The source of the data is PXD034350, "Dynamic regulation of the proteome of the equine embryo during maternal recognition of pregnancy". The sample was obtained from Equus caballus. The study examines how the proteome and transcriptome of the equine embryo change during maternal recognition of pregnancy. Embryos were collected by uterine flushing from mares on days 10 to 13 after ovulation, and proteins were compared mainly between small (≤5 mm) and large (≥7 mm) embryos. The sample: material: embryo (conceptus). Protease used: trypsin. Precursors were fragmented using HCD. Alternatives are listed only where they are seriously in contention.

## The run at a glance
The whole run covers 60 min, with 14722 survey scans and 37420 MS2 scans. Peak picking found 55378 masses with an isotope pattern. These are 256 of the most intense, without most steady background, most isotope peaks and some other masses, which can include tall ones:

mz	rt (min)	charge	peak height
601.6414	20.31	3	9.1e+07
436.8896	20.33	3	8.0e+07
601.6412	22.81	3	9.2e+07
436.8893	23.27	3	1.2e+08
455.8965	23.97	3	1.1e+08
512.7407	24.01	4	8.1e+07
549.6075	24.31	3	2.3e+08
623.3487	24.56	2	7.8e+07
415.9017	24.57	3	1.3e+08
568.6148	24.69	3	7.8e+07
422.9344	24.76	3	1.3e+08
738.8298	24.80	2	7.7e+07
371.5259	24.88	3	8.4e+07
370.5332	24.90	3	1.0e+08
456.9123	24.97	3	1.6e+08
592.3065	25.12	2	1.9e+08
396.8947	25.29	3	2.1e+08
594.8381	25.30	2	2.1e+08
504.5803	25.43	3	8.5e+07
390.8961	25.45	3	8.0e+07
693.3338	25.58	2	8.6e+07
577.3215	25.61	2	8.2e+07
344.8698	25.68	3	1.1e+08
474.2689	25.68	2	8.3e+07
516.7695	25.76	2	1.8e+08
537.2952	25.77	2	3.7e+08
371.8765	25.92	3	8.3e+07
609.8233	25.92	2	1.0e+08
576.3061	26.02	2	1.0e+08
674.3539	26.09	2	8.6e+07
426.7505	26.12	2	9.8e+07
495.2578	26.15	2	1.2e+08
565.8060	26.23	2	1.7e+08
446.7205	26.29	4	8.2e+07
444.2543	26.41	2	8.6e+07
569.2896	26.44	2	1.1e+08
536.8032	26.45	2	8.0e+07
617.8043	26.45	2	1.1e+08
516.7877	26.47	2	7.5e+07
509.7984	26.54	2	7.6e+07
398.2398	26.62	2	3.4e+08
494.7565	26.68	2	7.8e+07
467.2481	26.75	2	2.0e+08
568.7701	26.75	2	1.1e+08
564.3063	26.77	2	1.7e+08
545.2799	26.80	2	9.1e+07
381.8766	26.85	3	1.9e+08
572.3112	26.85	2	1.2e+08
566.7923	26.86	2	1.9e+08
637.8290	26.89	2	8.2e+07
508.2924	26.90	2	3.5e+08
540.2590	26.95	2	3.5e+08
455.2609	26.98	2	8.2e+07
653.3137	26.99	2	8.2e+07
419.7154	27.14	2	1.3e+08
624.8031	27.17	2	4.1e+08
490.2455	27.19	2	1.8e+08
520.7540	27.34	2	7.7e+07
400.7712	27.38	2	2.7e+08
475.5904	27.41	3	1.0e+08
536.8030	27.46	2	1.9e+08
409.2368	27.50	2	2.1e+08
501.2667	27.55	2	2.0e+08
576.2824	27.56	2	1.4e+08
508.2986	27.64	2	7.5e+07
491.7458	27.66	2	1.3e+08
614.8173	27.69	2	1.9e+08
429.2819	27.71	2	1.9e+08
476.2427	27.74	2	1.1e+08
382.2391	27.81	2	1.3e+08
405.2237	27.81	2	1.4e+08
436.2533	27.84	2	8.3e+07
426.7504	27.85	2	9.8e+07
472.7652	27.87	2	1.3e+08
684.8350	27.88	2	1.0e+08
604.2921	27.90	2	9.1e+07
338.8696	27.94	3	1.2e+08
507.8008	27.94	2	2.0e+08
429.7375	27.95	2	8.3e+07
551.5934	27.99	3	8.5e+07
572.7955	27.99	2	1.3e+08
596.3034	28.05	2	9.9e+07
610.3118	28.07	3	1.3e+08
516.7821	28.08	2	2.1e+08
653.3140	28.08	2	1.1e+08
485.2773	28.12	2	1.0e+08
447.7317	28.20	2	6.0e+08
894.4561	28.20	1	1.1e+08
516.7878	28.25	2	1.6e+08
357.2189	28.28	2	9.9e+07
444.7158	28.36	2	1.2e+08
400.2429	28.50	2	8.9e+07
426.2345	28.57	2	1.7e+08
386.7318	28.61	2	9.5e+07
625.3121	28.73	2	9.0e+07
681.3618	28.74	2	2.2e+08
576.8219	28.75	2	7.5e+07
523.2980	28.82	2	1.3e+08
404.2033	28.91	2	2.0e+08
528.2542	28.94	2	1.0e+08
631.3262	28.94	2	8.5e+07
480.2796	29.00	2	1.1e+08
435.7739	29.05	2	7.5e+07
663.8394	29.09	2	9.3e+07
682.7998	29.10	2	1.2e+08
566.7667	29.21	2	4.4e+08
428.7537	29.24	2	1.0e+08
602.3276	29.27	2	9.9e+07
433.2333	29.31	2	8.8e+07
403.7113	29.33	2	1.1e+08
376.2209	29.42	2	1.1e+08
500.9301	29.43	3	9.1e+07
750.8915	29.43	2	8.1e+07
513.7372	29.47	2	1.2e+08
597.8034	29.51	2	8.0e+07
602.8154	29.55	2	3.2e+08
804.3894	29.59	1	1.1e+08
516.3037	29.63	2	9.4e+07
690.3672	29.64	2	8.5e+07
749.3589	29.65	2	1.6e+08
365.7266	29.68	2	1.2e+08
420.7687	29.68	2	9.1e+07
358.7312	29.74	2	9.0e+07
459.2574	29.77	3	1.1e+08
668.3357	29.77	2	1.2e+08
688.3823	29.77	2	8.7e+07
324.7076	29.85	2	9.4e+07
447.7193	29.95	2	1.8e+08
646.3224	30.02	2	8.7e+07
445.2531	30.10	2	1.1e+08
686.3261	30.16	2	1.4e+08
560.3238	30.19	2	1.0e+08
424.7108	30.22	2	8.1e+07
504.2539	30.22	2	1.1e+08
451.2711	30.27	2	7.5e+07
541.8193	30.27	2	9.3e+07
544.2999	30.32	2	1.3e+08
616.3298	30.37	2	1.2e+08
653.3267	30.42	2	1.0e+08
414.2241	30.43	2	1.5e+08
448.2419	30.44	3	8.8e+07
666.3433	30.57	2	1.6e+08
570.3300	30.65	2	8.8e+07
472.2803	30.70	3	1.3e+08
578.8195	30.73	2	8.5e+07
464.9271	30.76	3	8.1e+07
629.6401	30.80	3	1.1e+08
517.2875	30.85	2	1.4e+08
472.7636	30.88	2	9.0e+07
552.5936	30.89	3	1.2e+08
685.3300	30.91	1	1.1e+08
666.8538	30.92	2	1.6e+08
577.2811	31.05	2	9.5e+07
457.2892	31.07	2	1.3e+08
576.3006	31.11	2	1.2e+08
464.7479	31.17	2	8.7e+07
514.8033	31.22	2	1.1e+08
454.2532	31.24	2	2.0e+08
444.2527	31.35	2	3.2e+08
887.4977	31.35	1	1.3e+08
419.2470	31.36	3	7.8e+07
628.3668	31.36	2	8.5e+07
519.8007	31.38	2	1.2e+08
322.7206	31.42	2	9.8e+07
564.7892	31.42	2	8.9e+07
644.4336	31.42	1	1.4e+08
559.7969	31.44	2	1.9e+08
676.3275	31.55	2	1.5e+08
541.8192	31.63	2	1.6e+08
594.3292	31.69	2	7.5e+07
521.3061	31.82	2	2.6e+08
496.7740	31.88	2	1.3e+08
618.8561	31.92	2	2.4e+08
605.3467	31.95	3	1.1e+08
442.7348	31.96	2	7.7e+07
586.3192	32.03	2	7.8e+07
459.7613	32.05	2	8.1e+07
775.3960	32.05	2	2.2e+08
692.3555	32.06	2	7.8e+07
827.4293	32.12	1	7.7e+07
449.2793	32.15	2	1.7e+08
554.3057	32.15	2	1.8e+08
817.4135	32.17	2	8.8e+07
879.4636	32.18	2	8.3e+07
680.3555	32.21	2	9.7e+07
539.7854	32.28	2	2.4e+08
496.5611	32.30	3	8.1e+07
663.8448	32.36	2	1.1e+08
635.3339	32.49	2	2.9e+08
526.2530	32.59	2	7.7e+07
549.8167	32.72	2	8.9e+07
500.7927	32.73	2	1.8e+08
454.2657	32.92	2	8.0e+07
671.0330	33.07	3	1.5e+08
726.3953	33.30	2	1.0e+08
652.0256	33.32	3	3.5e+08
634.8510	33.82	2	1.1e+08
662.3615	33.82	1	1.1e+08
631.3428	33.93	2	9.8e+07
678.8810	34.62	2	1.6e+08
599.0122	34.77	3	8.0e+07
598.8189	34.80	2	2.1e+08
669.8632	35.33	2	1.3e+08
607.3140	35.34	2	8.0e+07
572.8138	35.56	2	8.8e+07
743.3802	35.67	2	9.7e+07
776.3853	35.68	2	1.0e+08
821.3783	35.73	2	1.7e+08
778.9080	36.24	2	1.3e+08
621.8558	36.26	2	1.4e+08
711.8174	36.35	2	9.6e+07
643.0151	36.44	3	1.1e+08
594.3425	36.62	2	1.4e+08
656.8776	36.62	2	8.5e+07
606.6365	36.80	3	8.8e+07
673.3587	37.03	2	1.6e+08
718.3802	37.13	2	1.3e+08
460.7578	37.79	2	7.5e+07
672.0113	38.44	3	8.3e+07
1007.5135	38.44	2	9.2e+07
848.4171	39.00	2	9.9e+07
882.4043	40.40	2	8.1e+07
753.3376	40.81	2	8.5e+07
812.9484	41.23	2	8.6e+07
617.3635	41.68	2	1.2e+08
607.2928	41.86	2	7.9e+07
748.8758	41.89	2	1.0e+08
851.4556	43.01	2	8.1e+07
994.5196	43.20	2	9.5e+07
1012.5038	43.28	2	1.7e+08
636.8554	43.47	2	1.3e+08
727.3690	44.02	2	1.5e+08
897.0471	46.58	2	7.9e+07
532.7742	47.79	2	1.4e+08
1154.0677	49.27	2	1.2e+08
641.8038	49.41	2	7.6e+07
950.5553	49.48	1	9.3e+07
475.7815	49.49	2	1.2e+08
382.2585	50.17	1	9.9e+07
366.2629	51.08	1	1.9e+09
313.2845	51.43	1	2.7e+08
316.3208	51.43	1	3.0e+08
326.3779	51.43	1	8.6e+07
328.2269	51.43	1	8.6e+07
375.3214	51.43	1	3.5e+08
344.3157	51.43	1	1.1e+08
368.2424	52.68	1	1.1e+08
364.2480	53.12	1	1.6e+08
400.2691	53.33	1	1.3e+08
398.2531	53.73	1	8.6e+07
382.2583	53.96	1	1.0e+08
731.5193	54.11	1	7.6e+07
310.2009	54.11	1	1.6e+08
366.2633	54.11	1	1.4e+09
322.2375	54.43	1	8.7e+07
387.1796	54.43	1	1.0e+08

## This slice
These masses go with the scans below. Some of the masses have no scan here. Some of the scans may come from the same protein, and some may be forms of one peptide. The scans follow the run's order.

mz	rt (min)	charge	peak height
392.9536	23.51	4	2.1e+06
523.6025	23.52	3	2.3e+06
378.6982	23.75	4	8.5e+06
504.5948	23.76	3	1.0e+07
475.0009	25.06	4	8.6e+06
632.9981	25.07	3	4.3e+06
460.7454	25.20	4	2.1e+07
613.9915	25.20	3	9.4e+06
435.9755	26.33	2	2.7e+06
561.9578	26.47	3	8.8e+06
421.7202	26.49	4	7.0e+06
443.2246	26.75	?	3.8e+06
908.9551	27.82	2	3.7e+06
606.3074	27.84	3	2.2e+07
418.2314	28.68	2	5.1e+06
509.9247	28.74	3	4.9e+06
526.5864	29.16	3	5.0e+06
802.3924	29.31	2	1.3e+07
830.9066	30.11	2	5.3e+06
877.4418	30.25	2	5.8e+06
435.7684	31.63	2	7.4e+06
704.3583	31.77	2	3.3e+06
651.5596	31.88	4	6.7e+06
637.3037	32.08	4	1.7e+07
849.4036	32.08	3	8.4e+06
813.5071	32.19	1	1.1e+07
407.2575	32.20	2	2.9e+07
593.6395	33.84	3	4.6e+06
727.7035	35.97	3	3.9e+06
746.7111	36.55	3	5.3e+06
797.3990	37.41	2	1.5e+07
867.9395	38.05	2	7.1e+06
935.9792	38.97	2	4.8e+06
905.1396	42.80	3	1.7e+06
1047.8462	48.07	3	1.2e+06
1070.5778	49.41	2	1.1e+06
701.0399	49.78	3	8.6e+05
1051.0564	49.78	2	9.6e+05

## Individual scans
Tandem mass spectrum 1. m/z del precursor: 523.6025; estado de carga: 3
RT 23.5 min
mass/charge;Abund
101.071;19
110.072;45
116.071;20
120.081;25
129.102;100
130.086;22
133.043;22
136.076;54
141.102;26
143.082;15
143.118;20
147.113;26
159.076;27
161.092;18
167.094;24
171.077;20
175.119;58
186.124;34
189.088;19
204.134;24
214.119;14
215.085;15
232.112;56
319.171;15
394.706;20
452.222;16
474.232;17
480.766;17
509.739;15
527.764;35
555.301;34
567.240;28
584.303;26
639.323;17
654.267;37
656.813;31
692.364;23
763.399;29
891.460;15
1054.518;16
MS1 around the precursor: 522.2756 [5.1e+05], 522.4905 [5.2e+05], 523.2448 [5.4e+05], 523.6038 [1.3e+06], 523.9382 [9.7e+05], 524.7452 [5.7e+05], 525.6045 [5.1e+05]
Explained peaks:
101.07: imm(Q)
110.07: imm(H)
136.08: imm(Y)
161.09: a2
171.08: b2-H2O
175.12: y1
189.09: b2
527.76: y8(2+)
555.30: y4
584.30: y9(2+)
692.36: y5
763.40: y6
891.46: y7
1054.52: y8
Top candidate: STNVIYQAHH[Carbamidomethyl]VSR
Estimated confidence: 60%
Protein: 3'-phosphoadenosine 5'-phosphosulfate synthase 2 (PAPSS2, A0A3Q2HJZ9), if the peptide is right

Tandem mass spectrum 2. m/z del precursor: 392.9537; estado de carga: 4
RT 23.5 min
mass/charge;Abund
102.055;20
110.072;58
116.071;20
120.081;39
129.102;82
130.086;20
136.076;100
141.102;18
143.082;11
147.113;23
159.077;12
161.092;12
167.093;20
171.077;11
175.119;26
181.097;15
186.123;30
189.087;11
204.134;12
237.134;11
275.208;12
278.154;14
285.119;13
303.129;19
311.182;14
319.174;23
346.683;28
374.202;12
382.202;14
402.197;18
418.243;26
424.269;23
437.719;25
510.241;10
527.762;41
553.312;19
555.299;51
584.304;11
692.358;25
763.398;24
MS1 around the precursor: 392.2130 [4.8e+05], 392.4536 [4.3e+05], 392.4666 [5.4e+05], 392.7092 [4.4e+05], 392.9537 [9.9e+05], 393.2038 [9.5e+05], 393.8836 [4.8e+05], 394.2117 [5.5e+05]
Explained peaks: nothing assigned
Top candidate: no peptide assigned

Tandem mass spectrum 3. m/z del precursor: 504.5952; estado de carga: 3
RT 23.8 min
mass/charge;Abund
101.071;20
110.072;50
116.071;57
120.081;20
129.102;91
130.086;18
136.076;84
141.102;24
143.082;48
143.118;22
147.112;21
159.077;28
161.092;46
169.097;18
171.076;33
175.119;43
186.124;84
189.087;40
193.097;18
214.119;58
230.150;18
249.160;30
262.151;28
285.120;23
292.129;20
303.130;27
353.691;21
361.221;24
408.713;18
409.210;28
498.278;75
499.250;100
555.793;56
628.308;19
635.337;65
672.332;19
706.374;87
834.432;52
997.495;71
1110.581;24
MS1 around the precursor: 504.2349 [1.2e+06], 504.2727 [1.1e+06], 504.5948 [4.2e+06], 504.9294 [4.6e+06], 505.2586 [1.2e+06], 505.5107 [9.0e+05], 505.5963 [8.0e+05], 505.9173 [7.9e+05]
Explained peaks:
101.07: imm(Q)
110.07: imm(H)
136.08: imm(Y)
161.09: a2
171.08: b2-H2O
175.12: y1
186.12: int NV-CO
189.09: b2
214.12: int NV
262.15: y2
285.12: b3-H2O
292.13: int YQ
303.13: b3
353.69: y6(2+)
361.22: y3
408.71: y7-H2O(2+)
409.21: y7-NH3(2+)
498.28: y4
499.25: y8(2+)
555.79: y9(2+)
635.34: y5
706.37: y6
834.43: y7
997.50: y8
1110.58: y9
Top candidate: STNVIYQAHHVSR
Estimated confidence: 99%
Protein: 3'-phosphoadenosine 5'-phosphosulfate synthase 2 (PAPSS2, A0A3Q2HJZ9)

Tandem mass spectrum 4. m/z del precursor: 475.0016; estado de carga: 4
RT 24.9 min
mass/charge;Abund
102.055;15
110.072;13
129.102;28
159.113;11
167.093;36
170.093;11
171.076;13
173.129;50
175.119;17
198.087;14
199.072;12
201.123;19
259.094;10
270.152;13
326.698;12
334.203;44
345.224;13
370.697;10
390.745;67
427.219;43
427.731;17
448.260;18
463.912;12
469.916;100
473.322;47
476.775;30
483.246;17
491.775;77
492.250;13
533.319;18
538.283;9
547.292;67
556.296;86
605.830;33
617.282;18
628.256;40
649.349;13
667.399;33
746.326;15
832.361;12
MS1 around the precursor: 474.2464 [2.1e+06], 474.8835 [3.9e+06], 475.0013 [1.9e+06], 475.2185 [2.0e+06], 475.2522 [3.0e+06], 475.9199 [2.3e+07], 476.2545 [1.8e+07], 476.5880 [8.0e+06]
Explained peaks:
102.06: imm(E)
110.07: imm(H)
175.12: y1
370.70: y6(2+)
476.78: y8(2+)
533.32: y9(2+)
832.36: b7
Top candidate: RLEGC[Carbamidomethyl]SEIVLTH[Carbamidomethyl]GGRR
Estimated confidence: 35%
Protein: 3'-phosphoadenosine 5'-phosphosulfate synthase 2 (PAPSS2, A0A3Q2HJZ9), if the peptide is right

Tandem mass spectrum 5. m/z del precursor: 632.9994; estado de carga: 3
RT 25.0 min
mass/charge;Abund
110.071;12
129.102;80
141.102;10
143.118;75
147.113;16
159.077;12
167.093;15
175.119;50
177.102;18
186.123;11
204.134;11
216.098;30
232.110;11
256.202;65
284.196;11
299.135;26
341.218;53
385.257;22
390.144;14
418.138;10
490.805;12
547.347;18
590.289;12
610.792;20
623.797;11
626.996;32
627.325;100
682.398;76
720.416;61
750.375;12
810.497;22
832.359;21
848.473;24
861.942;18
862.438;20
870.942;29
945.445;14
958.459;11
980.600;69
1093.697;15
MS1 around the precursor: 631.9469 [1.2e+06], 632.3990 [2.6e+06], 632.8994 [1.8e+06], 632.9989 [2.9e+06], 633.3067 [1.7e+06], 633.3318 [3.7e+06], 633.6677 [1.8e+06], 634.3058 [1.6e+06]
Explained peaks:
110.07: imm(H)
175.12: y1
627.00: p-H2O(3+)
627.33: p-NH3(3+)
832.36: b7
861.94: b15(2+)
862.44: y15-NH3(2+)
870.94: y15(2+)
945.45: b8
Top candidate: RLEGC[Carbamidomethyl]SEIVLTH[Carbamidomethyl]GGRR
Estimated confidence: 35%
Protein: 3'-phosphoadenosine 5'-phosphosulfate synthase 2 (PAPSS2, A0A3Q2HJZ9), if the peptide is right

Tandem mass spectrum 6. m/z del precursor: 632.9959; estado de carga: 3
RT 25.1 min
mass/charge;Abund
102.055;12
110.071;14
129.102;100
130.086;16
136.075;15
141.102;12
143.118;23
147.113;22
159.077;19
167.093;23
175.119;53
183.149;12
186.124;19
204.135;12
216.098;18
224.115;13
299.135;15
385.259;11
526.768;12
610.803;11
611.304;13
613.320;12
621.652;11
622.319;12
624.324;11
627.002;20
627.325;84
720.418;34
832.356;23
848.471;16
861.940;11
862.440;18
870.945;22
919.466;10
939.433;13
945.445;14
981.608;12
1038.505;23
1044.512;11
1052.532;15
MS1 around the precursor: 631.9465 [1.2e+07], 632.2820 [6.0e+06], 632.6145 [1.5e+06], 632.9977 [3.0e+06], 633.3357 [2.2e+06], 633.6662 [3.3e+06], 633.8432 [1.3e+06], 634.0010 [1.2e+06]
Explained peaks:
102.06: imm(E)
110.07: imm(H)
175.12: y1
622.32: y5-NH3
627.00: p-H2O(3+)
627.33: p-NH3(3+)
832.36: b7
861.94: b15(2+)
862.44: y15-NH3(2+)
870.95: y15(2+)
945.45: b8
1044.51: b9
Top candidate: RLEGC[Carbamidomethyl]SEIVLTH[Carbamidomethyl]GGRR
Estimated confidence: 35%
Protein: 3'-phosphoadenosine 5'-phosphosulfate synthase 2 (PAPSS2, A0A3Q2HJZ9), if the peptide is right

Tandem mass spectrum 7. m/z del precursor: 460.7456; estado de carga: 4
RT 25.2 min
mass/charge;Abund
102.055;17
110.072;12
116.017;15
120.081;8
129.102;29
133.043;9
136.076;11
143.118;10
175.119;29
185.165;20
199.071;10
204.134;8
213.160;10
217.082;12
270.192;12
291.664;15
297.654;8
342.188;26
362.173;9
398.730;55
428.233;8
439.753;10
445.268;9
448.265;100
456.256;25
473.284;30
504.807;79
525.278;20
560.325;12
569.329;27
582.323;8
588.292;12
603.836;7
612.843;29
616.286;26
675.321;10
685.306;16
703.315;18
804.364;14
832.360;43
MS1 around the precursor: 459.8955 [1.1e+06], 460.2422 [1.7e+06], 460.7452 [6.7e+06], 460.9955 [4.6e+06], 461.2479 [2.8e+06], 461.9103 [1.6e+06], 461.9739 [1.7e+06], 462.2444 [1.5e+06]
Explained peaks:
102.06: imm(E)
110.07: imm(H)
133.04: imm(C(cam))
175.12: y1
185.17: int IV-CO
199.07: int SE-H2O
213.16: int IV
217.08: int SE
270.19: b2
291.66: y5(2+)
342.19: y6(2+)
398.73: y7(2+)
428.23: y4-NH3
439.75: y8-NH3(2+)
445.27: y4
448.27: y8(2+)
456.26: b4
504.81: y9(2+)
560.33: y10-H2O(2+)
569.33: y10(2+)
582.32: y5
588.29: a5
603.84: y11-H2O(2+)
612.84: y11(2+)
616.29: b5
675.32: a6
685.31: b6-H2O
703.32: b6
804.36: a7
832.36: b7
Top candidate: RLEGC[Carbamidomethyl]SEIVLTHGGRR
Estimated confidence: 99%
Protein: 3'-phosphoadenosine 5'-phosphosulfate synthase 2 (PAPSS2, A0A3Q2HJZ9)

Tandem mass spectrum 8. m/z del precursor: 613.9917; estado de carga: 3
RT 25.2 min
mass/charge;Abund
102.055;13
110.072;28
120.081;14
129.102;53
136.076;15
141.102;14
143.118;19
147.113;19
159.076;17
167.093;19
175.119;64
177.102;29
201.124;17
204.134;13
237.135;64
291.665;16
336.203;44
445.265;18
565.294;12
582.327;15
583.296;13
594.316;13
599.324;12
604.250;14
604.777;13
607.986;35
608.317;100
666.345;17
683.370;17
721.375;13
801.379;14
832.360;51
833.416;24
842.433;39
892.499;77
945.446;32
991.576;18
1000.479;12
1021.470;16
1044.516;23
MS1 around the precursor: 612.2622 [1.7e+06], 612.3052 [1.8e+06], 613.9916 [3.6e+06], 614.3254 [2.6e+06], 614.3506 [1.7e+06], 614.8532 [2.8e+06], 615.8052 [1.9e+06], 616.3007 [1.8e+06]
Same neutral mass as scan 7, at another charge and at about the same time. Shared peaks include scan 7's b7, y1, y4, y5 and y5(2+).
Explained peaks:
102.06: imm(E)
110.07: imm(H)
175.12: y1
291.67: y5(2+)
445.27: y4
565.29: y5-NH3
582.33: y5
607.99: p-H2O(3+)
608.32: p-NH3(3+)
666.35: y6-NH3
683.37: y6
721.38: y13(2+)
832.36: b7
842.43: y15(2+)
945.45: b8
991.58: y9-NH3
1044.52: b9
Top candidate: RLEGC[Carbamidomethyl]SEIVLTHGGRR
Estimated confidence: 99%
Protein: 3'-phosphoadenosine 5'-phosphosulfate synthase 2 (PAPSS2, A0A3Q2HJZ9)

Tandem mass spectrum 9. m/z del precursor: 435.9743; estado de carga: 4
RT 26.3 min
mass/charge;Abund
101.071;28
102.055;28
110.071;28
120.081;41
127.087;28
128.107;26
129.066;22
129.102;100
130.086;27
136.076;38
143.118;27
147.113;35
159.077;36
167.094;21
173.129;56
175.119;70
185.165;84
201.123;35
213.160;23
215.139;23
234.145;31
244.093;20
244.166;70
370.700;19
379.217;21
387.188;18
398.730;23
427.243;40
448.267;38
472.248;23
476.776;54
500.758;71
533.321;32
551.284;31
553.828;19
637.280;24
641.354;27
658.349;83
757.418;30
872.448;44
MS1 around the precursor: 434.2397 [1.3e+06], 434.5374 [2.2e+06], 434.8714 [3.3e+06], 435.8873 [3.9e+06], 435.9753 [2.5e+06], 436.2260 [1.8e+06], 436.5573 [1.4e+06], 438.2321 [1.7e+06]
Explained peaks:
102.06: imm(E)
110.07: imm(H)
130.09: y3(3+)
175.12: y1
215.14: a2
370.70: y6(2+)
427.24: y7(2+)
476.78: y8(2+)
533.32: y9(2+)
641.35: y11(2+)
Top candidate: LEGC[Carbamidomethyl]SEIVLTH[Carbamidomethyl]GGRR
Estimated confidence: 70%
Protein: 3'-phosphoadenosine 5'-phosphosulfate synthase 2 (PAPSS2, A0A3Q2HJZ9), if the peptide is right

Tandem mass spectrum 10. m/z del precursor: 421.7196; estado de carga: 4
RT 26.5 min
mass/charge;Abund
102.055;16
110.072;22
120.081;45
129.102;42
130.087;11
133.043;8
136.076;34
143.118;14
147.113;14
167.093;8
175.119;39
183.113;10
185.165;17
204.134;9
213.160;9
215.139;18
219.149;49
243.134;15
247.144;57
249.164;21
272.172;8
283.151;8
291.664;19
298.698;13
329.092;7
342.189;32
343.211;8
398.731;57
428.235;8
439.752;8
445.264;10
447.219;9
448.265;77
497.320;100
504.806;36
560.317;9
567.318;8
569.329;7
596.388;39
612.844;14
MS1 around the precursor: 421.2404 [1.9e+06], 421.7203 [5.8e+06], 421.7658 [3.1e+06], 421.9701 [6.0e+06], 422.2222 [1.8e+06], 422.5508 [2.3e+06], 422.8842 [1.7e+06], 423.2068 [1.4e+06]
Relative to scan 8, the neutral mass is about 156.10 Da lighter. Shared peaks include scan 8's y1, y4 and y5(2+).
Explained peaks:
102.06: imm(E)
110.07: imm(H)
130.09: y3(3+)
133.04: imm(C(cam))
175.12: y1
185.17: int IV-CO
213.16: int IV
215.14: a2
243.13: b2
283.15: y5-NH3(2+)
291.66: y5(2+)
342.19: y6(2+)
398.73: y7(2+)
428.24: y4-NH3
439.75: y8-NH3(2+)
445.26: y4
448.27: y8(2+)
504.81: y9(2+)
569.33: y10(2+)
612.84: y11(2+)
Top candidate: LEGC[Carbamidomethyl]SEIVLTHGGRR
Estimated confidence: 99%
Protein: 3'-phosphoadenosine 5'-phosphosulfate synthase 2 (PAPSS2, A0A3Q2HJZ9)

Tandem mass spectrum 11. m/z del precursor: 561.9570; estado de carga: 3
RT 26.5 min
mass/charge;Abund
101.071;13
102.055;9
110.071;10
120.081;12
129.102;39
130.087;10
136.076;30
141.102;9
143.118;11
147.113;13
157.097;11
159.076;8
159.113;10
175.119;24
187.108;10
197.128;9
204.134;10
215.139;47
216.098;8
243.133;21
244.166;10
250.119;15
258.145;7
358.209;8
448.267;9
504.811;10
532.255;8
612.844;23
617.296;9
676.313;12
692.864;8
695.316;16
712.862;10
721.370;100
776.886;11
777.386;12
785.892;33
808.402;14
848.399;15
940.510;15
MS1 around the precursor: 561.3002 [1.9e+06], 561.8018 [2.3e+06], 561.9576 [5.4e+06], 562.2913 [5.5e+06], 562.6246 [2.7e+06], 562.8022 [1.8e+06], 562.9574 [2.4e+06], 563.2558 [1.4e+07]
The same neutral mass as scan 10, in a different charge state and at about the same time. Shared peaks include that scan's b2, y1, y8(2+), y9(2+) and y11(2+).
Explained peaks:
102.06: imm(E)
110.07: imm(H)
175.12: y1
215.14: a2
243.13: b2
448.27: y8(2+)
504.81: y9(2+)
612.84: y11(2+)
692.86: y12(2+)
712.86: y13-NH3(2+)
721.37: y13(2+)
776.89: y14-H2O(2+)
777.39: y14-NH3(2+)
785.89: y14(2+)
Top candidate: LEGC[Carbamidomethyl]SEIVLTHGGRR
Estimated confidence: 99%
Protein: 3'-phosphoadenosine 5'-phosphosulfate synthase 2 (PAPSS2, A0A3Q2HJZ9)

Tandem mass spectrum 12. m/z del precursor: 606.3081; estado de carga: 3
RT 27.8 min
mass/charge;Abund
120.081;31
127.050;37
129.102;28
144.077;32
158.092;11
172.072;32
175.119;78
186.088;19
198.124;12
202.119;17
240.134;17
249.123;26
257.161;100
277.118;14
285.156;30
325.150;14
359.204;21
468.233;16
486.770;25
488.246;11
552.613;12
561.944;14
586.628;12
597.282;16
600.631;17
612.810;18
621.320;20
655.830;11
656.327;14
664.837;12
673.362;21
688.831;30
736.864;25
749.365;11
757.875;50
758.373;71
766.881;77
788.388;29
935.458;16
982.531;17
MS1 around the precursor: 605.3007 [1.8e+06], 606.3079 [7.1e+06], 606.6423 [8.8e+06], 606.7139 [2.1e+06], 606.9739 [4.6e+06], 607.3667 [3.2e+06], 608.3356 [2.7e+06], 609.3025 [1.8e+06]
Explained peaks:
120.08: imm(F)
144.08: a1
158.09: y1-NH3
172.07: b1
175.12: y1
257.16: a2
285.16: b2
325.15: b3-NH3
486.77: y7(2+)
600.63: p-NH3(3+)
612.81: y10-NH3(2+)
621.32: y10(2+)
655.83: y11-H2O(2+)
656.33: y11-NH3(2+)
664.84: y11(2+)
757.88: y13-H2O(2+)
758.37: y13-NH3(2+)
766.88: y13(2+)
Top candidate: [Carbamidomethyl]-NLGFSPGDREENIRR
Estimated confidence: 40%
Protein: 3'-phosphoadenosine 5'-phosphosulfate synthase 2 (PAPSS2, A0A3Q2HJZ9), if the peptide is right

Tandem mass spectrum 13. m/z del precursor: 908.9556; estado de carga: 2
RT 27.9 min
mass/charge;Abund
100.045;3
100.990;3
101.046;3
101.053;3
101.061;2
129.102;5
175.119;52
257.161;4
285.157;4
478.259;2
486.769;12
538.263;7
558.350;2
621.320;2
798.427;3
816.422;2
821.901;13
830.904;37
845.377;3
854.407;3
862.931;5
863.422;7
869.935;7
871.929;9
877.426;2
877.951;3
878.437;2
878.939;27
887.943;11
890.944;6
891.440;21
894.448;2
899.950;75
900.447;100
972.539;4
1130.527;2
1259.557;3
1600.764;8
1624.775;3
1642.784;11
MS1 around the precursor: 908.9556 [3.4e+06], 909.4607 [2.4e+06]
Explained peaks:
175.12: y1
257.16: a2
285.16: b2
478.26: y7-NH3(2+)
486.77: y7(2+)
558.35: y4
621.32: y10(2+)
798.43: y6-H2O
816.42: y6
821.90: b14(2+)
845.38: b8
899.95: p-H2O(2+)
900.45: p-NH3(2+)
972.54: y7
1130.53: b10
1259.56: b11
1624.78: b14-H2O
1642.78: b14
Top candidate: [Carbamidomethyl]-NLGFSPGDREENIRR
Estimated confidence: 70%
Protein: 3'-phosphoadenosine 5'-phosphosulfate synthase 2 (PAPSS2, A0A3Q2HJZ9), if the peptide is right

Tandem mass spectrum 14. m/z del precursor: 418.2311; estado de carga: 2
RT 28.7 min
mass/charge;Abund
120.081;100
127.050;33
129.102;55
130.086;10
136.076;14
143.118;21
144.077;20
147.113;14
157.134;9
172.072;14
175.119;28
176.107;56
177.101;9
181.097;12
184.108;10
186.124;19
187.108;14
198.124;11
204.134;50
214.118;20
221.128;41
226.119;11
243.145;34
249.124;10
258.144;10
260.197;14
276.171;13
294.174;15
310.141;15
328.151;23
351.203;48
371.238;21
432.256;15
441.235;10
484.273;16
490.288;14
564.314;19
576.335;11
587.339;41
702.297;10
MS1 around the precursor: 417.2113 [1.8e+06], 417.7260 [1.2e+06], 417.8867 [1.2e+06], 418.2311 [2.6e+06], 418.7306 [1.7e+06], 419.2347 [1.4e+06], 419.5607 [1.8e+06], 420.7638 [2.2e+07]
Explained peaks:
120.08: imm(F)
129.10: y1-H2O
130.09: y1-NH3
147.11: y1
221.13: a2
249.12: b2
260.20: y2
294.17: y5(2+)
310.14: int PTE-H2O
328.15: int PTE
441.24: int PTEL
490.29: y4
587.34: y5
Top candidate: FTPTELK
Estimated confidence: 90%
Protein: a variant or close relative of 3'-phosphoadenosine 5'-phosphosulfate synthase 2 (PAPSS2, A0A3Q2HJZ9)

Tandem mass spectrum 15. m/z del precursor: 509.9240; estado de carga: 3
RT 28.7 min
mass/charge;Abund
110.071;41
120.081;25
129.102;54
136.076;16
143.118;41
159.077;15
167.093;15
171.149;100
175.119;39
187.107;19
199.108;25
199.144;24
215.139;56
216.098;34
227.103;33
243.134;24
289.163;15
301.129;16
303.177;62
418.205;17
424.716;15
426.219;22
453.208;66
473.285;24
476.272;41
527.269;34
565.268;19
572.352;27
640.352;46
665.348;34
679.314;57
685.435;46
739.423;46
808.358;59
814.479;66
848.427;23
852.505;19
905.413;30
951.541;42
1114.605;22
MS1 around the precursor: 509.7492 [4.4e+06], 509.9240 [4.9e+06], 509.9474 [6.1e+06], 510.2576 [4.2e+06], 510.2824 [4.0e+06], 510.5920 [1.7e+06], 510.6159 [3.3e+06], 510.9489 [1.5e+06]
Against scan 10, the neutral mass is about 156.10 Da lighter. Shared peaks include scan 10's b2 and y1. Shifted by that mass: that scan's y4 to 289.16 (y3 here).
Explained peaks:
110.07: imm(H)
175.12: y1
215.14: a2
243.13: b2
289.16: y3
426.22: y4
527.27: y5
640.35: y6
739.42: y7
852.51: y8
Top candidate: LEGC[Carbamidomethyl]SEIVLTHGGR
Estimated confidence: 99%
Protein: 3'-phosphoadenosine 5'-phosphosulfate synthase 2 (PAPSS2, A0A3Q2HJZ9)
Likely also present: VVSQYHELVVQAR, charge 3, m/z 509.95; its peaks: b2 199.14, y4 473.29, y5 572.35, y6 685.44, y7 814.48, y8 951.54, y9 1114.61

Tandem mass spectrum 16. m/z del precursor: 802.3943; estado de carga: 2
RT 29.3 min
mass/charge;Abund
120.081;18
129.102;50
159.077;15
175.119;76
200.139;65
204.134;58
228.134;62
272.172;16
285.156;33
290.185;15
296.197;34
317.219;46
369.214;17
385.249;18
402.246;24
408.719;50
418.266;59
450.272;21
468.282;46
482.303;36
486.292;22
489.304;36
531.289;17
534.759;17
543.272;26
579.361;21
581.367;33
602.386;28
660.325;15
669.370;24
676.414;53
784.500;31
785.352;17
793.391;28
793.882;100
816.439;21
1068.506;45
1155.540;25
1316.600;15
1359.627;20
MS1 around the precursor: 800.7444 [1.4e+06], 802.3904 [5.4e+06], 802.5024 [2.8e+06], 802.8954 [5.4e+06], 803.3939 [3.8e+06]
Explained peaks:
120.08: imm(F)
175.12: y1
200.14: a2
228.13: b2
285.16: b3
402.25: y3
531.29: y4
534.76: y9-NH3(2+)
543.27: y9(2+)
660.33: y5
793.39: p-H2O(2+)
793.88: p-NH3(2+)
816.44: y6
1068.51: y9-NH3
1155.54: y10-NH3
1316.60: b12
1359.63: y12-NH3
Top candidate: NLGFSPGDREENIR
Estimated confidence: 99%
Protein: 3'-phosphoadenosine 5'-phosphosulfate synthase 2 (PAPSS2, A0A3Q2HJZ9)

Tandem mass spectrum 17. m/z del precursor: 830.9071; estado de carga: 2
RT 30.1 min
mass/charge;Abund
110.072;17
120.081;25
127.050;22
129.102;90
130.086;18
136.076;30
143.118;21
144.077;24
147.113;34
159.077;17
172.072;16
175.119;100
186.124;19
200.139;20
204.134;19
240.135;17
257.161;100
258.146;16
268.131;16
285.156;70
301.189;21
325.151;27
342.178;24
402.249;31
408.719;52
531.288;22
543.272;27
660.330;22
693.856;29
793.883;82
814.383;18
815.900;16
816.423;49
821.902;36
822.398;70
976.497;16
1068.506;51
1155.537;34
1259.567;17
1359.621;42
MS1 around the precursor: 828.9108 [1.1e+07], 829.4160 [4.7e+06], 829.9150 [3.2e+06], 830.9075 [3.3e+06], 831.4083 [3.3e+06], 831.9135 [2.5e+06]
Relative to scan 16, the neutral mass is about 57.03 Da heavier. Shared peaks include that scan's y1, y3, y4, y5 and y9(2+). Shifted by that mass: scan 16's b2 to 285.16, b3 to 342.18.
Explained peaks:
120.08: imm(F)
144.08: a1
172.07: b1
175.12: y1
257.16: a2
268.13: b2-NH3
285.16: b2
325.15: b3-NH3
342.18: b3
402.25: y3
531.29: y4
543.27: y9(2+)
660.33: y5
821.90: p-H2O(2+)
822.40: p-NH3(2+)
1068.51: y9-NH3
1155.54: y10-NH3
1259.57: b11
1359.62: y12-NH3
Top candidate: [Carbamidomethyl]-NLGFSPGDREENIR
Estimated confidence: 85%
Protein: 3'-phosphoadenosine 5'-phosphosulfate synthase 2 (PAPSS2, A0A3Q2HJZ9)

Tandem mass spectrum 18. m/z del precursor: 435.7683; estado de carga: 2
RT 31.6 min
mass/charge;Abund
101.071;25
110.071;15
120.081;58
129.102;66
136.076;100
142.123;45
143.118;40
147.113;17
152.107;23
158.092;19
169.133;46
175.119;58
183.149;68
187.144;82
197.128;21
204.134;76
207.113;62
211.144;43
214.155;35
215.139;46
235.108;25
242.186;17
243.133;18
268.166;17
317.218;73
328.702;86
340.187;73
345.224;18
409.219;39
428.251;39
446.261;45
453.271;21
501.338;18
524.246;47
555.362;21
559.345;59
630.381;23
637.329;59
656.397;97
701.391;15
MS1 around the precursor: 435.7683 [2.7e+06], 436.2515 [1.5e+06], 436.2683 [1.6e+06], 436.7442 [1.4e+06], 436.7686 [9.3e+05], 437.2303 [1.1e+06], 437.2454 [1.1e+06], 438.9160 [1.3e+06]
Explained peaks:
129.10: y1-H2O
147.11: y1
187.14: a2
197.13: b2-H2O
215.14: b2
242.19: y2-H2O
328.70: y5(2+)
428.25: y3-H2O
446.26: y3
559.35: y4
656.40: y5
Top candidate: LTPLE[Carbamidomethyl]LK
Estimated confidence: 45%
Protein: 3'-phosphoadenosine 5'-phosphosulfate synthase 2 (PAPSS2, A0A3Q2HJZ9), if the peptide is right

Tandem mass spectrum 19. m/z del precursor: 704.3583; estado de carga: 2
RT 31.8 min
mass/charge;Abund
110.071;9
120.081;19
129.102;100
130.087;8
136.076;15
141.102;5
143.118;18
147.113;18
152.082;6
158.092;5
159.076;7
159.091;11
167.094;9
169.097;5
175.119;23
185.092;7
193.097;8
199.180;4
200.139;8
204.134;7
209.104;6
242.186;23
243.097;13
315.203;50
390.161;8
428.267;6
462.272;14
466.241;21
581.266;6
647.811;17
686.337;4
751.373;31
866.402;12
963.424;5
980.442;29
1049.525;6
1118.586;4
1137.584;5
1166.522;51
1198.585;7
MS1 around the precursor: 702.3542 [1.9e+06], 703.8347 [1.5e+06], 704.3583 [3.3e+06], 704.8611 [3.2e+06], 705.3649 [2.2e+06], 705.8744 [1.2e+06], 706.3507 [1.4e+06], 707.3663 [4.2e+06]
Explained peaks:
136.08: imm(Y)
158.09: y1-NH3
159.09: imm(W)
175.12: y1
242.19: b2
428.27: b3
466.24: y3
581.27: y4
647.81: y10(2+)
751.37: y6
866.40: y7
963.42: y8-NH3
980.44: y8
1166.52: y9
Top candidate: IKWNDGLDQYR
Estimated confidence: 90%
Protein: 3'-phosphoadenosine 5'-phosphosulfate synthase 2 (PAPSS2, A0A3Q2HJZ9)

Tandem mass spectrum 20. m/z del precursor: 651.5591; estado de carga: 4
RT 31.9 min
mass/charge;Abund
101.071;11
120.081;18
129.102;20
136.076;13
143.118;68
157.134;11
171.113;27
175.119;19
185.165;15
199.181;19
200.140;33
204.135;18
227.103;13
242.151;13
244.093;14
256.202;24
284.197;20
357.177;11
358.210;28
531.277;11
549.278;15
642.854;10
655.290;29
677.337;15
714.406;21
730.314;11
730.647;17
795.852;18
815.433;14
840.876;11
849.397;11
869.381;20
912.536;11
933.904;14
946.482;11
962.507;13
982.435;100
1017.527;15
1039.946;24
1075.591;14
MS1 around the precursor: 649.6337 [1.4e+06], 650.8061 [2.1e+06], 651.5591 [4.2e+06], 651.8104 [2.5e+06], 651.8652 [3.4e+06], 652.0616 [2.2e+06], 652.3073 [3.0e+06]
Explained peaks:
101.07: imm(Q)
120.08: imm(F)
136.08: imm(Y)
143.12: a2
171.11: b2
175.12: y1
227.10: int PE
242.15: int LQ
244.09: int QD
256.20: a3
284.20: b3
357.18: int LQD
655.29: y14(3+)
795.85: y11(2+)
869.38: y12(2+)
933.90: y13(2+)
982.44: y14(2+)
1039.95: y15(2+)
Top candidate: VAILQDPEFYENRKEE[Carbamidomethyl]YC[Carbamidomethyl]SR
Estimated confidence: 10%
Other contenders: VAILQDPEFYENRKE[Carbamidomethyl]EYC[Carbamidomethyl]SR 10%; VAILQDPEFYE[Carbamidomethyl]NRKEEYC[Carbamidomethyl]SR 10%
Protein: 3'-phosphoadenosine 5'-phosphosulfate synthase 2 (PAPSS2, A0A3Q2HJZ9), if the peptide is right

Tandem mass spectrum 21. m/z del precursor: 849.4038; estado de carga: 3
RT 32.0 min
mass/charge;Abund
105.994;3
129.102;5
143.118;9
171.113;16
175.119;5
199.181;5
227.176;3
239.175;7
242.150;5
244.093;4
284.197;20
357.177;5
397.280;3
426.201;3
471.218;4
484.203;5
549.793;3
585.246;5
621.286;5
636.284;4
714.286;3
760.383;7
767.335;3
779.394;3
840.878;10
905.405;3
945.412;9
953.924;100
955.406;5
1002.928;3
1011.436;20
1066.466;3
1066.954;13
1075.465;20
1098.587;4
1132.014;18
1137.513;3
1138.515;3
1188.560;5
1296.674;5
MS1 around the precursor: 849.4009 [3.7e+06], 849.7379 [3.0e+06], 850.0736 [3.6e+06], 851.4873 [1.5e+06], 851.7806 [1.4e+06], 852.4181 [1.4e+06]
Explained peaks:
143.12: a2
171.11: b2
175.12: y1
199.18: int IL-CO
227.18: int IL
242.15: int LQ
244.09: int QD
284.20: b3
357.18: int LQD
397.28: b4
585.25: y4
621.29: y9(2+)
714.29: y5
767.34: y11(2+)
779.39: b13-H2O(2+)
840.88: y12(2+)
905.41: y13(2+)
945.41: y14-NH3(2+)
953.92: y14(2+)
1002.93: y15-NH3(2+)
1011.44: y15(2+)
1066.47: y16-H2O(2+)
1066.95: y16-NH3(2+)
1075.47: y16(2+)
1132.01: y17(2+)
1188.56: y18(2+)
Top candidate: VAILQDPEFYENRKEEYC[Carbamidomethyl]SR
Estimated confidence: 99%
Protein: 3'-phosphoadenosine 5'-phosphosulfate synthase 2 (PAPSS2, A0A3Q2HJZ9)

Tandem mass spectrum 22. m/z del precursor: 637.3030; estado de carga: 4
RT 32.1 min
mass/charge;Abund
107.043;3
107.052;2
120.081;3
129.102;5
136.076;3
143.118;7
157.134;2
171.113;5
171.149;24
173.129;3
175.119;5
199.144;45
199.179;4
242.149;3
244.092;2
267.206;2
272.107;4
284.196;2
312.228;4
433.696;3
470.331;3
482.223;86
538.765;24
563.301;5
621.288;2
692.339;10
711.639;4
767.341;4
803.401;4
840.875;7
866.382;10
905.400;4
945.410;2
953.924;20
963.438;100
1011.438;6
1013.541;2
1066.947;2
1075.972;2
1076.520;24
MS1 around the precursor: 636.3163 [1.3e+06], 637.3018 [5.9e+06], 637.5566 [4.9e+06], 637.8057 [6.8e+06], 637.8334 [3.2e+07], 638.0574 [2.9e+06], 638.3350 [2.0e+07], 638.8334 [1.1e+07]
Same neutral mass as scan 21, at another charge and at about the same time. Recurring here: that scan's b3, y1, y9(2+), y11(2+), y12(2+), y13(2+), y14(2+) and y15(2+).
Explained peaks:
120.08: imm(F)
136.08: imm(Y)
143.12: a2
171.11: b2
175.12: y1
284.20: b3
621.29: y9(2+)
767.34: y11(2+)
840.88: y12(2+)
905.40: y13(2+)
945.41: y14-NH3(2+)
953.92: y14(2+)
1011.44: y15(2+)
1066.95: y16-NH3(2+)
Top candidate: VAILQDPEFYENRKEEYC[Carbamidomethyl]SR
Estimated confidence: 90%
Protein: 3'-phosphoadenosine 5'-phosphosulfate synthase 2 (PAPSS2, A0A3Q2HJZ9)

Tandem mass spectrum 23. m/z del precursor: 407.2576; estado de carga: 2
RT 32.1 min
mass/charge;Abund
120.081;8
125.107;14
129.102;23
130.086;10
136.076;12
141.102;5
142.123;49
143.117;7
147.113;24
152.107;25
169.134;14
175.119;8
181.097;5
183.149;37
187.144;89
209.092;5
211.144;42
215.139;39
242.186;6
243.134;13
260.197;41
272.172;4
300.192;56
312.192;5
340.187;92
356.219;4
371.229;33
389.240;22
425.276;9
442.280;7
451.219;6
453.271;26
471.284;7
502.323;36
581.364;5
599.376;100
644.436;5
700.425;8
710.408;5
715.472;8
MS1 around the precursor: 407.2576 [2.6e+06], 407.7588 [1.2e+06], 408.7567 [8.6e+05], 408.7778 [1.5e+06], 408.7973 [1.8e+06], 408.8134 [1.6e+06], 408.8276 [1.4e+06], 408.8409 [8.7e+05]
Explained peaks:
129.10: y1-H2O
130.09: y1-NH3
147.11: y1
183.15: int PL-CO
187.14: a2
211.14: int PL
215.14: b2
242.19: y2-H2O
243.13: int LE
260.20: y2
300.19: y5(2+)
312.19: b3
340.19: int PLE
356.22: int LEL
371.23: y3-H2O
389.24: y3
425.28: b4
453.27: int PLEL
502.32: y4
581.36: y5-H2O
599.38: y5
700.43: y6
Top candidate: LTPLELK
Estimated confidence: 99%
Protein: 3'-phosphoadenosine 5'-phosphosulfate synthase 2 (PAPSS2, A0A3Q2HJZ9)

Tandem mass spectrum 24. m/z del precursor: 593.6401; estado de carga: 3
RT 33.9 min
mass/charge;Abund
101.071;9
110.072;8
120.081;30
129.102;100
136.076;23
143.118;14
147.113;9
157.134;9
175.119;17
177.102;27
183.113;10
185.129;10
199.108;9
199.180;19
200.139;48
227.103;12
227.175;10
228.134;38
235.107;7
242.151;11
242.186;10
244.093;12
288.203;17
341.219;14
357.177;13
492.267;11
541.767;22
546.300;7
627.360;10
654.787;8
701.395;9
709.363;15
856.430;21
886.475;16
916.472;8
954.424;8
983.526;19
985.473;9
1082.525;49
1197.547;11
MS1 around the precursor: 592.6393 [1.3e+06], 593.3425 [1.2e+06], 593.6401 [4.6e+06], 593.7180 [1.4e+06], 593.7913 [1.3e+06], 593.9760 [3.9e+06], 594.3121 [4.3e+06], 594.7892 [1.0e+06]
Explained peaks:
101.07: imm(Q)
120.08: imm(F)
129.10: a1
136.08: imm(Y)
147.11: y1
157.13: int AI-CO
185.13: int AI
199.11: int PE-CO
199.18: int IL-CO
200.14: a2
227.10: int PE
227.18: int IL
228.13: b2
242.15: int LQ
244.09: int QD
341.22: b3
357.18: int LQD
541.77: y8(2+)
546.30: y4
709.36: y5
856.43: y6
985.47: y7
1082.53: y8
1197.55: y9
Top candidate: [Carbamidomethyl]-VAILQDPEFYENRK
Estimated confidence: 70%
Protein: 3'-phosphoadenosine 5'-phosphosulfate synthase 2 (PAPSS2, A0A3Q2HJZ9), if the peptide is right

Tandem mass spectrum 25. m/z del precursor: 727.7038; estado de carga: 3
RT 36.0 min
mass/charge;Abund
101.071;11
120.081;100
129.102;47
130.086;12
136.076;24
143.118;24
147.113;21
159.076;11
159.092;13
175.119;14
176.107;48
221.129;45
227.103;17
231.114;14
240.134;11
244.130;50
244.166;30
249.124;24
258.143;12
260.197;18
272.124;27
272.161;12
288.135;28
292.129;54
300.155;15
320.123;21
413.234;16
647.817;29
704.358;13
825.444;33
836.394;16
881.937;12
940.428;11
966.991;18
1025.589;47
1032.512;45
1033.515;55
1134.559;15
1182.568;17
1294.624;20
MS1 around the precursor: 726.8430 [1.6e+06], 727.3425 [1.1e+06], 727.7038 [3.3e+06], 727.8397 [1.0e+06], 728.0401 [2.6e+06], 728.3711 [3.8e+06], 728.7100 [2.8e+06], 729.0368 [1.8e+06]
Explained peaks:
120.08: imm(F)
129.10: y1-H2O
130.09: y1-NH3
136.08: imm(Y)
147.11: y1
221.13: a2
231.11: b2-H2O
249.12: b2
260.20: y2
272.16: int TGI
288.14: b3-H2O
881.94: y15(2+)
966.99: y17(2+)
1025.59: y9
Top candidate: FTGIDSDYEKPETPELVLK
Estimated confidence: 90%
Protein: 3'-phosphoadenosine 5'-phosphosulfate synthase 2 (PAPSS2, A0A3Q2HJZ9)

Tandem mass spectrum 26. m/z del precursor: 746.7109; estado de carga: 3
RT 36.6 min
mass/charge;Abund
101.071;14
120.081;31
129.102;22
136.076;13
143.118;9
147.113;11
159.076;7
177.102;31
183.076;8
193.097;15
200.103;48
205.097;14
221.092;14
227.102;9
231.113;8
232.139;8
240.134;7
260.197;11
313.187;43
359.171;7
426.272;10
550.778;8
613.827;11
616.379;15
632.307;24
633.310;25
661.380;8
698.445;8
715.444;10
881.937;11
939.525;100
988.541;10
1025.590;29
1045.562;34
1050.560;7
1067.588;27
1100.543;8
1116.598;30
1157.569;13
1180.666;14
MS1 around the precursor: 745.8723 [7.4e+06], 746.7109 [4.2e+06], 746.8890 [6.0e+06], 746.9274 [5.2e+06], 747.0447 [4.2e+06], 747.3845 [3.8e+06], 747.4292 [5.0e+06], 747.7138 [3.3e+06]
Against scan 25, this peptide measures about 57.02 Da heavier. Recurring here: scan 25's y1, y2, y9 and y15(2+).
Explained peaks:
120.08: imm(F)
129.10: y1-H2O
136.08: imm(Y)
147.11: y1
177.10: a2
205.10: b2
260.20: y2
698.45: y6
881.94: y15(2+)
1025.59: y9
Top candidate: GFTGIDSDYEKPETPELVLK
Estimated confidence: 90%
Protein: 3'-phosphoadenosine 5'-phosphosulfate synthase 2 (PAPSS2, A0A3Q2HJZ9)

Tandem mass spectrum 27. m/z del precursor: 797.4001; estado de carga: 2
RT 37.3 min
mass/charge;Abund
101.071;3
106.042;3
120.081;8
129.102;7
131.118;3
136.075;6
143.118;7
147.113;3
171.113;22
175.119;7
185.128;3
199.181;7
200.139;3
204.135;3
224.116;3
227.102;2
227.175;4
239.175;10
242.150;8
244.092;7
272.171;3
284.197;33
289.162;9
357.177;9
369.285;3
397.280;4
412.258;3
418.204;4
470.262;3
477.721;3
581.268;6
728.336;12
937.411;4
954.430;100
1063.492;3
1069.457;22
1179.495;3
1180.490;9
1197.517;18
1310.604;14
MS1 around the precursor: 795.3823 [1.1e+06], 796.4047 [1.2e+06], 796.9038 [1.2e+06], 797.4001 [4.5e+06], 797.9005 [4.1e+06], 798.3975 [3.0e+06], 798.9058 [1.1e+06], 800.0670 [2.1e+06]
Relative to scan 22, this peptide measures about 952.40 Da lighter. The peaks in common include that scan's b2, b3 and y1. Moved by the same mass, divided by the ion's charge: scan 22's y14(2+) to 477.72 (y7(2+) here).
Explained peaks:
101.07: imm(Q)
120.08: imm(F)
136.08: imm(Y)
143.12: a2
171.11: b2
175.12: y1
185.13: int AI
199.18: int IL-CO
227.10: int PE
227.18: int IL
242.15: int LQ
244.09: int QD
284.20: b3
289.16: y2
357.18: int LQD
369.29: a4
397.28: b4
418.20: y3
470.26: int ILQD
477.72: y7(2+)
581.27: y4
728.34: y5
937.41: y7-NH3
954.43: y7
1069.46: y8
1180.49: y9-NH3
1197.52: y9
1310.60: y10
Top candidate: VAILQDPEFYENR
Estimated confidence: 99%
Protein: 3'-phosphoadenosine 5'-phosphosulfate synthase 2 (PAPSS2, A0A3Q2HJZ9)

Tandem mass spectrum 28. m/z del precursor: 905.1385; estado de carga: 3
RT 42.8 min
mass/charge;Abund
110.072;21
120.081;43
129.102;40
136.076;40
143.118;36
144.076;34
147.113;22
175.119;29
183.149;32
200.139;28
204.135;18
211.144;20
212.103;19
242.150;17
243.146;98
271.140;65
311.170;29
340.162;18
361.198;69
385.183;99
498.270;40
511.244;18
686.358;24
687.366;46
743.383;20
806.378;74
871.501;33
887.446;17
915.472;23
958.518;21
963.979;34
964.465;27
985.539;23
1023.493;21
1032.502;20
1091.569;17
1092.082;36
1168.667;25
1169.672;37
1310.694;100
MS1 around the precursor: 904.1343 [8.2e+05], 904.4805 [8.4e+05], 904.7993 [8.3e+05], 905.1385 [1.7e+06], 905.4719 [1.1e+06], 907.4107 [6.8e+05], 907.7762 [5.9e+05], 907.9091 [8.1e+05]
Explained peaks:
110.07: imm(H)
175.12: y1
212.10: b2
311.17: b3
361.20: y2
743.38: y5
963.98: y16(2+)
1023.49: y17-H2O(2+)
1032.50: y17(2+)
Top candidate: NPVLLLHPLGGWTKDDDVPLD[Carbamidomethyl]WR
Estimated confidence: 10%
Other contenders: NPVLLLHPLGGWTKDD[Carbamidomethyl]DVPLDWR 5%; NPVLLLHPLGGWTKD[Carbamidomethyl]DDVPLDWR 5%; NPVLLLHPLGGWTKDDD[Carbamidomethyl]VPLDWR 5%
Protein: 3'-phosphoadenosine 5'-phosphosulfate synthase 2 (PAPSS2, A0A3Q2HJZ9), if the peptide is right

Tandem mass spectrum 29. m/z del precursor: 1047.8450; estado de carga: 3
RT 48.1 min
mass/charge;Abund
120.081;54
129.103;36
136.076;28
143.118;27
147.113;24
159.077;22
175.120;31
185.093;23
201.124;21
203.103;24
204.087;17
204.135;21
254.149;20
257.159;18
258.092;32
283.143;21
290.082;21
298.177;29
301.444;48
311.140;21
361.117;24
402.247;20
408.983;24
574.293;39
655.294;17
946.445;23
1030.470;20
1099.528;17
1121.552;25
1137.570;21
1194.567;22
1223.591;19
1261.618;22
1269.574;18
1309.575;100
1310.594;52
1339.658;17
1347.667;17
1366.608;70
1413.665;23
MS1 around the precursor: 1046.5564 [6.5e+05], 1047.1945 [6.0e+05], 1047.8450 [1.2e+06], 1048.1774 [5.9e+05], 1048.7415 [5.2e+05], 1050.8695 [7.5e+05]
Explained peaks:
120.08: imm(F)
136.08: imm(Y)
175.12: y1
185.09: b2-H2O
203.10: b2
298.18: b3-H2O
402.25: y3
574.29: y5
946.45: y8
1269.57: y10
1366.61: y11
1413.67: y24(2+)
Top candidate: TTISFALEEYLVSHAIPC[Carbamidomethyl]YSLD[Carbamidomethyl]GDNIR
Estimated confidence: 20%
Other contenders: TTISFALE[Carbamidomethyl]EYLVSHAIPC[Carbamidomethyl]YSLDGDNIR 5%; TTISFALEE[Carbamidomethyl]YLVSHAIPC[Carbamidomethyl]YSLDGDNIR 5%
Protein: 3'-phosphoadenosine 5'-phosphosulfate synthase 2 (PAPSS2, A0A3Q2HJZ9), if the peptide is right

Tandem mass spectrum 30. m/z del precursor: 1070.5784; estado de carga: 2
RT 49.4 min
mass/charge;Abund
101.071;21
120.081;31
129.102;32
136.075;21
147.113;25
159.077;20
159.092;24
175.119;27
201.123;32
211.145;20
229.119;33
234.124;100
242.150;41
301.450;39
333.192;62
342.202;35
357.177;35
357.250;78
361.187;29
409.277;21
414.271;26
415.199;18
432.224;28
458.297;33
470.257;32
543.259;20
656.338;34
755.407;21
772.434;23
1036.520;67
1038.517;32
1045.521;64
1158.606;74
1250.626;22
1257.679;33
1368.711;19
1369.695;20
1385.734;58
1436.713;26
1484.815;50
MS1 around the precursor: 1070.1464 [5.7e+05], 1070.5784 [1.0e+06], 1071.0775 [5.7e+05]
Explained peaks:
101.07: imm(Q)
129.10: y1-H2O
147.11: y1
159.09: imm(W)
201.12: a2
211.15: int PL
229.12: b2
242.15: int LQ
342.20: b3
357.18: int DLQ
357.25: y3
458.30: y4
470.26: b4
543.26: int DLQW
656.34: b5
755.41: b6
772.43: y7
1045.52: y9
1158.61: y10
1257.68: y11
1368.71: b11
1385.73: y12
1484.82: y13
Top candidate: LDLQWVQVLSE[Carbamidomethyl]GWATPLK
Estimated confidence: 70%
Protein: 3'-phosphoadenosine 5'-phosphosulfate synthase 2 (PAPSS2, A0A3Q2HJZ9), if the peptide is right

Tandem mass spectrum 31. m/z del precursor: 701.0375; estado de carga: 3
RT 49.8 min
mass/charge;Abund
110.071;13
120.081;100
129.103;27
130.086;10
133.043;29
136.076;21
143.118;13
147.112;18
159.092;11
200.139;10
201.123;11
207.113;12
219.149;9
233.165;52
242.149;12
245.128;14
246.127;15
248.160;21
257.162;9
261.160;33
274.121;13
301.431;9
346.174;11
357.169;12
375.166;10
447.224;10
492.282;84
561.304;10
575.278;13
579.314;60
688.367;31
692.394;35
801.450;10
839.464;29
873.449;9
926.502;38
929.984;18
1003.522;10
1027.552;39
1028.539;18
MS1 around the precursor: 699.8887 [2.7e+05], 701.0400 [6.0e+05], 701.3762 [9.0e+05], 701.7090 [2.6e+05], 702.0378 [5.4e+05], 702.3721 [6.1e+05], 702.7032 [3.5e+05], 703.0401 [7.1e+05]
Explained peaks:
120.08: imm(F)
129.10: y1-H2O
130.09: y1-NH3
133.04: imm(C(cam))
147.11: y1
201.12: int IS
233.17: a2
242.15: int AGL
245.13: int PF
246.13: int IC[Carbamidomethyl]-CO
248.16: y2
261.16: b2
274.12: int IC[Carbamidomethyl]
346.17: int PFT
375.17: int C[Carbamidomethyl]IT
447.22: b4
492.28: y4
561.30: y5-H2O
575.28: b6
579.31: y5
688.37: b7
692.39: y6
801.45: b8
839.46: y7
926.50: y8
1027.55: y9
Top candidate: LFADAGLIC[Carbamidomethyl]ITSFISPFTK
Estimated confidence: 99%
Protein: 3'-phosphoadenosine 5'-phosphosulfate synthase 2 (PAPSS2, A0A3Q2HJZ9)

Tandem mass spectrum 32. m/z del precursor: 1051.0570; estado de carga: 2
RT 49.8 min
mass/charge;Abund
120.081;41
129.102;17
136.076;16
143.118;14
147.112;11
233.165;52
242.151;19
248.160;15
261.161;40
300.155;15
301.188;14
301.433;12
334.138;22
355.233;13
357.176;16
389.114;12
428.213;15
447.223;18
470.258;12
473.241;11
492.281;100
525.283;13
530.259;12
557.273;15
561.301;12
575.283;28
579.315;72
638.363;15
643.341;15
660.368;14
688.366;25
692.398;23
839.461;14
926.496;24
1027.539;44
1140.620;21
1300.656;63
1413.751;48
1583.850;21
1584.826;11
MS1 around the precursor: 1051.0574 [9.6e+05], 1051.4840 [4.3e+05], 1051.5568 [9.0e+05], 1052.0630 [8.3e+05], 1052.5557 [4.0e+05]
Same neutral mass as scan 31, in a different charge state and at about the same time. Recurring here: scan 31's y1, y2, y4, y5, y6, y7, y8 and y9.
Explained peaks:
120.08: imm(F)
129.10: y1-H2O
147.11: y1
233.17: a2
242.15: int AGL
248.16: y2
261.16: b2
334.14: int FAD
355.23: int AGLI
357.18: int DAGL
447.22: b4
492.28: y4
557.27: b6-H2O
561.30: y5-H2O
575.28: b6
579.32: y5
660.37: a7
688.37: b7
692.40: y6
839.46: y7
926.50: y8
1027.54: y9
1140.62: y10
1300.66: y11
1413.75: y12
1583.85: y14
Top candidate: LFADAGLIC[Carbamidomethyl]ITSFISPFTK
Estimated confidence: 99%
Protein: 3'-phosphoadenosine 5'-phosphosulfate synthase 2 (PAPSS2, A0A3Q2HJZ9)

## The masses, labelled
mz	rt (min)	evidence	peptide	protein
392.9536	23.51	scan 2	unlabelled	-
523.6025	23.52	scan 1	STNVIYQAHH[Carbamidomethyl]VSR (uncertain)	PAPSS2, if the peptide is right
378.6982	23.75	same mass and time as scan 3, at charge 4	STNVIYQAHHVSR	PAPSS2
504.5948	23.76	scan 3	STNVIYQAHHVSR	PAPSS2
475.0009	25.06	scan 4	RLEGC[Carbamidomethyl]SEIVLTH[Carbamidomethyl]GGRR (only a guess)	PAPSS2, if the peptide is right
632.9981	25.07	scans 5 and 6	RLEGC[Carbamidomethyl]SEIVLTH[Carbamidomethyl]GGRR (only a guess)	PAPSS2, if the peptide is right
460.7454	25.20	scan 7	RLEGC[Carbamidomethyl]SEIVLTHGGRR	PAPSS2
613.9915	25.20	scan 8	RLEGC[Carbamidomethyl]SEIVLTHGGRR	PAPSS2
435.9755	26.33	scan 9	LEGC[Carbamidomethyl]SEIVLTH[Carbamidomethyl]GGRR (uncertain)	PAPSS2, if the peptide is right
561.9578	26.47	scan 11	LEGC[Carbamidomethyl]SEIVLTHGGRR	PAPSS2
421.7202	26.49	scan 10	LEGC[Carbamidomethyl]SEIVLTHGGRR	PAPSS2
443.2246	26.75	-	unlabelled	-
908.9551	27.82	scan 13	[Carbamidomethyl]-NLGFSPGDREENIRR (uncertain)	PAPSS2, if the peptide is right
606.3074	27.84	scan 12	[Carbamidomethyl]-NLGFSPGDREENIRR (only a guess)	PAPSS2, if the peptide is right
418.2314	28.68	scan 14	FTPTELK	a variant or close relative of PAPSS2
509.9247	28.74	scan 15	LEGC[Carbamidomethyl]SEIVLTHGGR	PAPSS2
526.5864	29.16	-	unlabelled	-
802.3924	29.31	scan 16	NLGFSPGDREENIR	PAPSS2
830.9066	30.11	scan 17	[Carbamidomethyl]-NLGFSPGDREENIR	PAPSS2
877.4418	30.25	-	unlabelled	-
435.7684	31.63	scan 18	LTPLE[Carbamidomethyl]LK (only a guess)	PAPSS2, if the peptide is right
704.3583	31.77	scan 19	IKWNDGLDQYR	PAPSS2
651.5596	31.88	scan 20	VAILQDPEFYENRKEE[Carbamidomethyl]YC[Carbamidomethyl]SR (only a guess)	PAPSS2, if the peptide is right
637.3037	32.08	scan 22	VAILQDPEFYENRKEEYC[Carbamidomethyl]SR	PAPSS2
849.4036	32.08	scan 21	VAILQDPEFYENRKEEYC[Carbamidomethyl]SR	PAPSS2
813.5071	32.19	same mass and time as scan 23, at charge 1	LTPLELK	PAPSS2
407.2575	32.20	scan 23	LTPLELK	PAPSS2
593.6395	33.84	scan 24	[Carbamidomethyl]-VAILQDPEFYENRK (uncertain)	PAPSS2, if the peptide is right
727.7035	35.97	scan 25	FTGIDSDYEKPETPELVLK	PAPSS2
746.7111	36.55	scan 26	GFTGIDSDYEKPETPELVLK	PAPSS2
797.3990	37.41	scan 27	VAILQDPEFYENR	PAPSS2
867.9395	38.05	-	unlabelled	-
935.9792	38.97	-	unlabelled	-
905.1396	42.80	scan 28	NPVLLLHPLGGWTKDDDVPLD[Carbamidomethyl]WR (only a guess)	PAPSS2, if the peptide is right
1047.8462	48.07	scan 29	TTISFALEEYLVSHAIPC[Carbamidomethyl]YSLD[Carbamidomethyl]GDNIR (only a guess)	PAPSS2, if the peptide is right
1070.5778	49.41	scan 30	LDLQWVQVLSE[Carbamidomethyl]GWATPLK (uncertain)	PAPSS2, if the peptide is right
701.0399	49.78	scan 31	LFADAGLIC[Carbamidomethyl]ITSFISPFTK	PAPSS2
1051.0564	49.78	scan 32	LFADAGLIC[Carbamidomethyl]ITSFISPFTK	PAPSS2

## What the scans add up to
- Scans 3, 7, 8, 10, 11, 14, 15, 16, 17, 19, 21, 22, 23, 25, 26, 27, 31 and 32: 13 peptides of 3'-phosphoadenosine 5'-phosphosulfate synthase 2 (PAPSS2, A0A3Q2HJZ9) or of its close relatives. Scans 1, 4, 5, 6, 9, 12, 13, 18, 20, 24, 28, 29 and 30 may belong here too.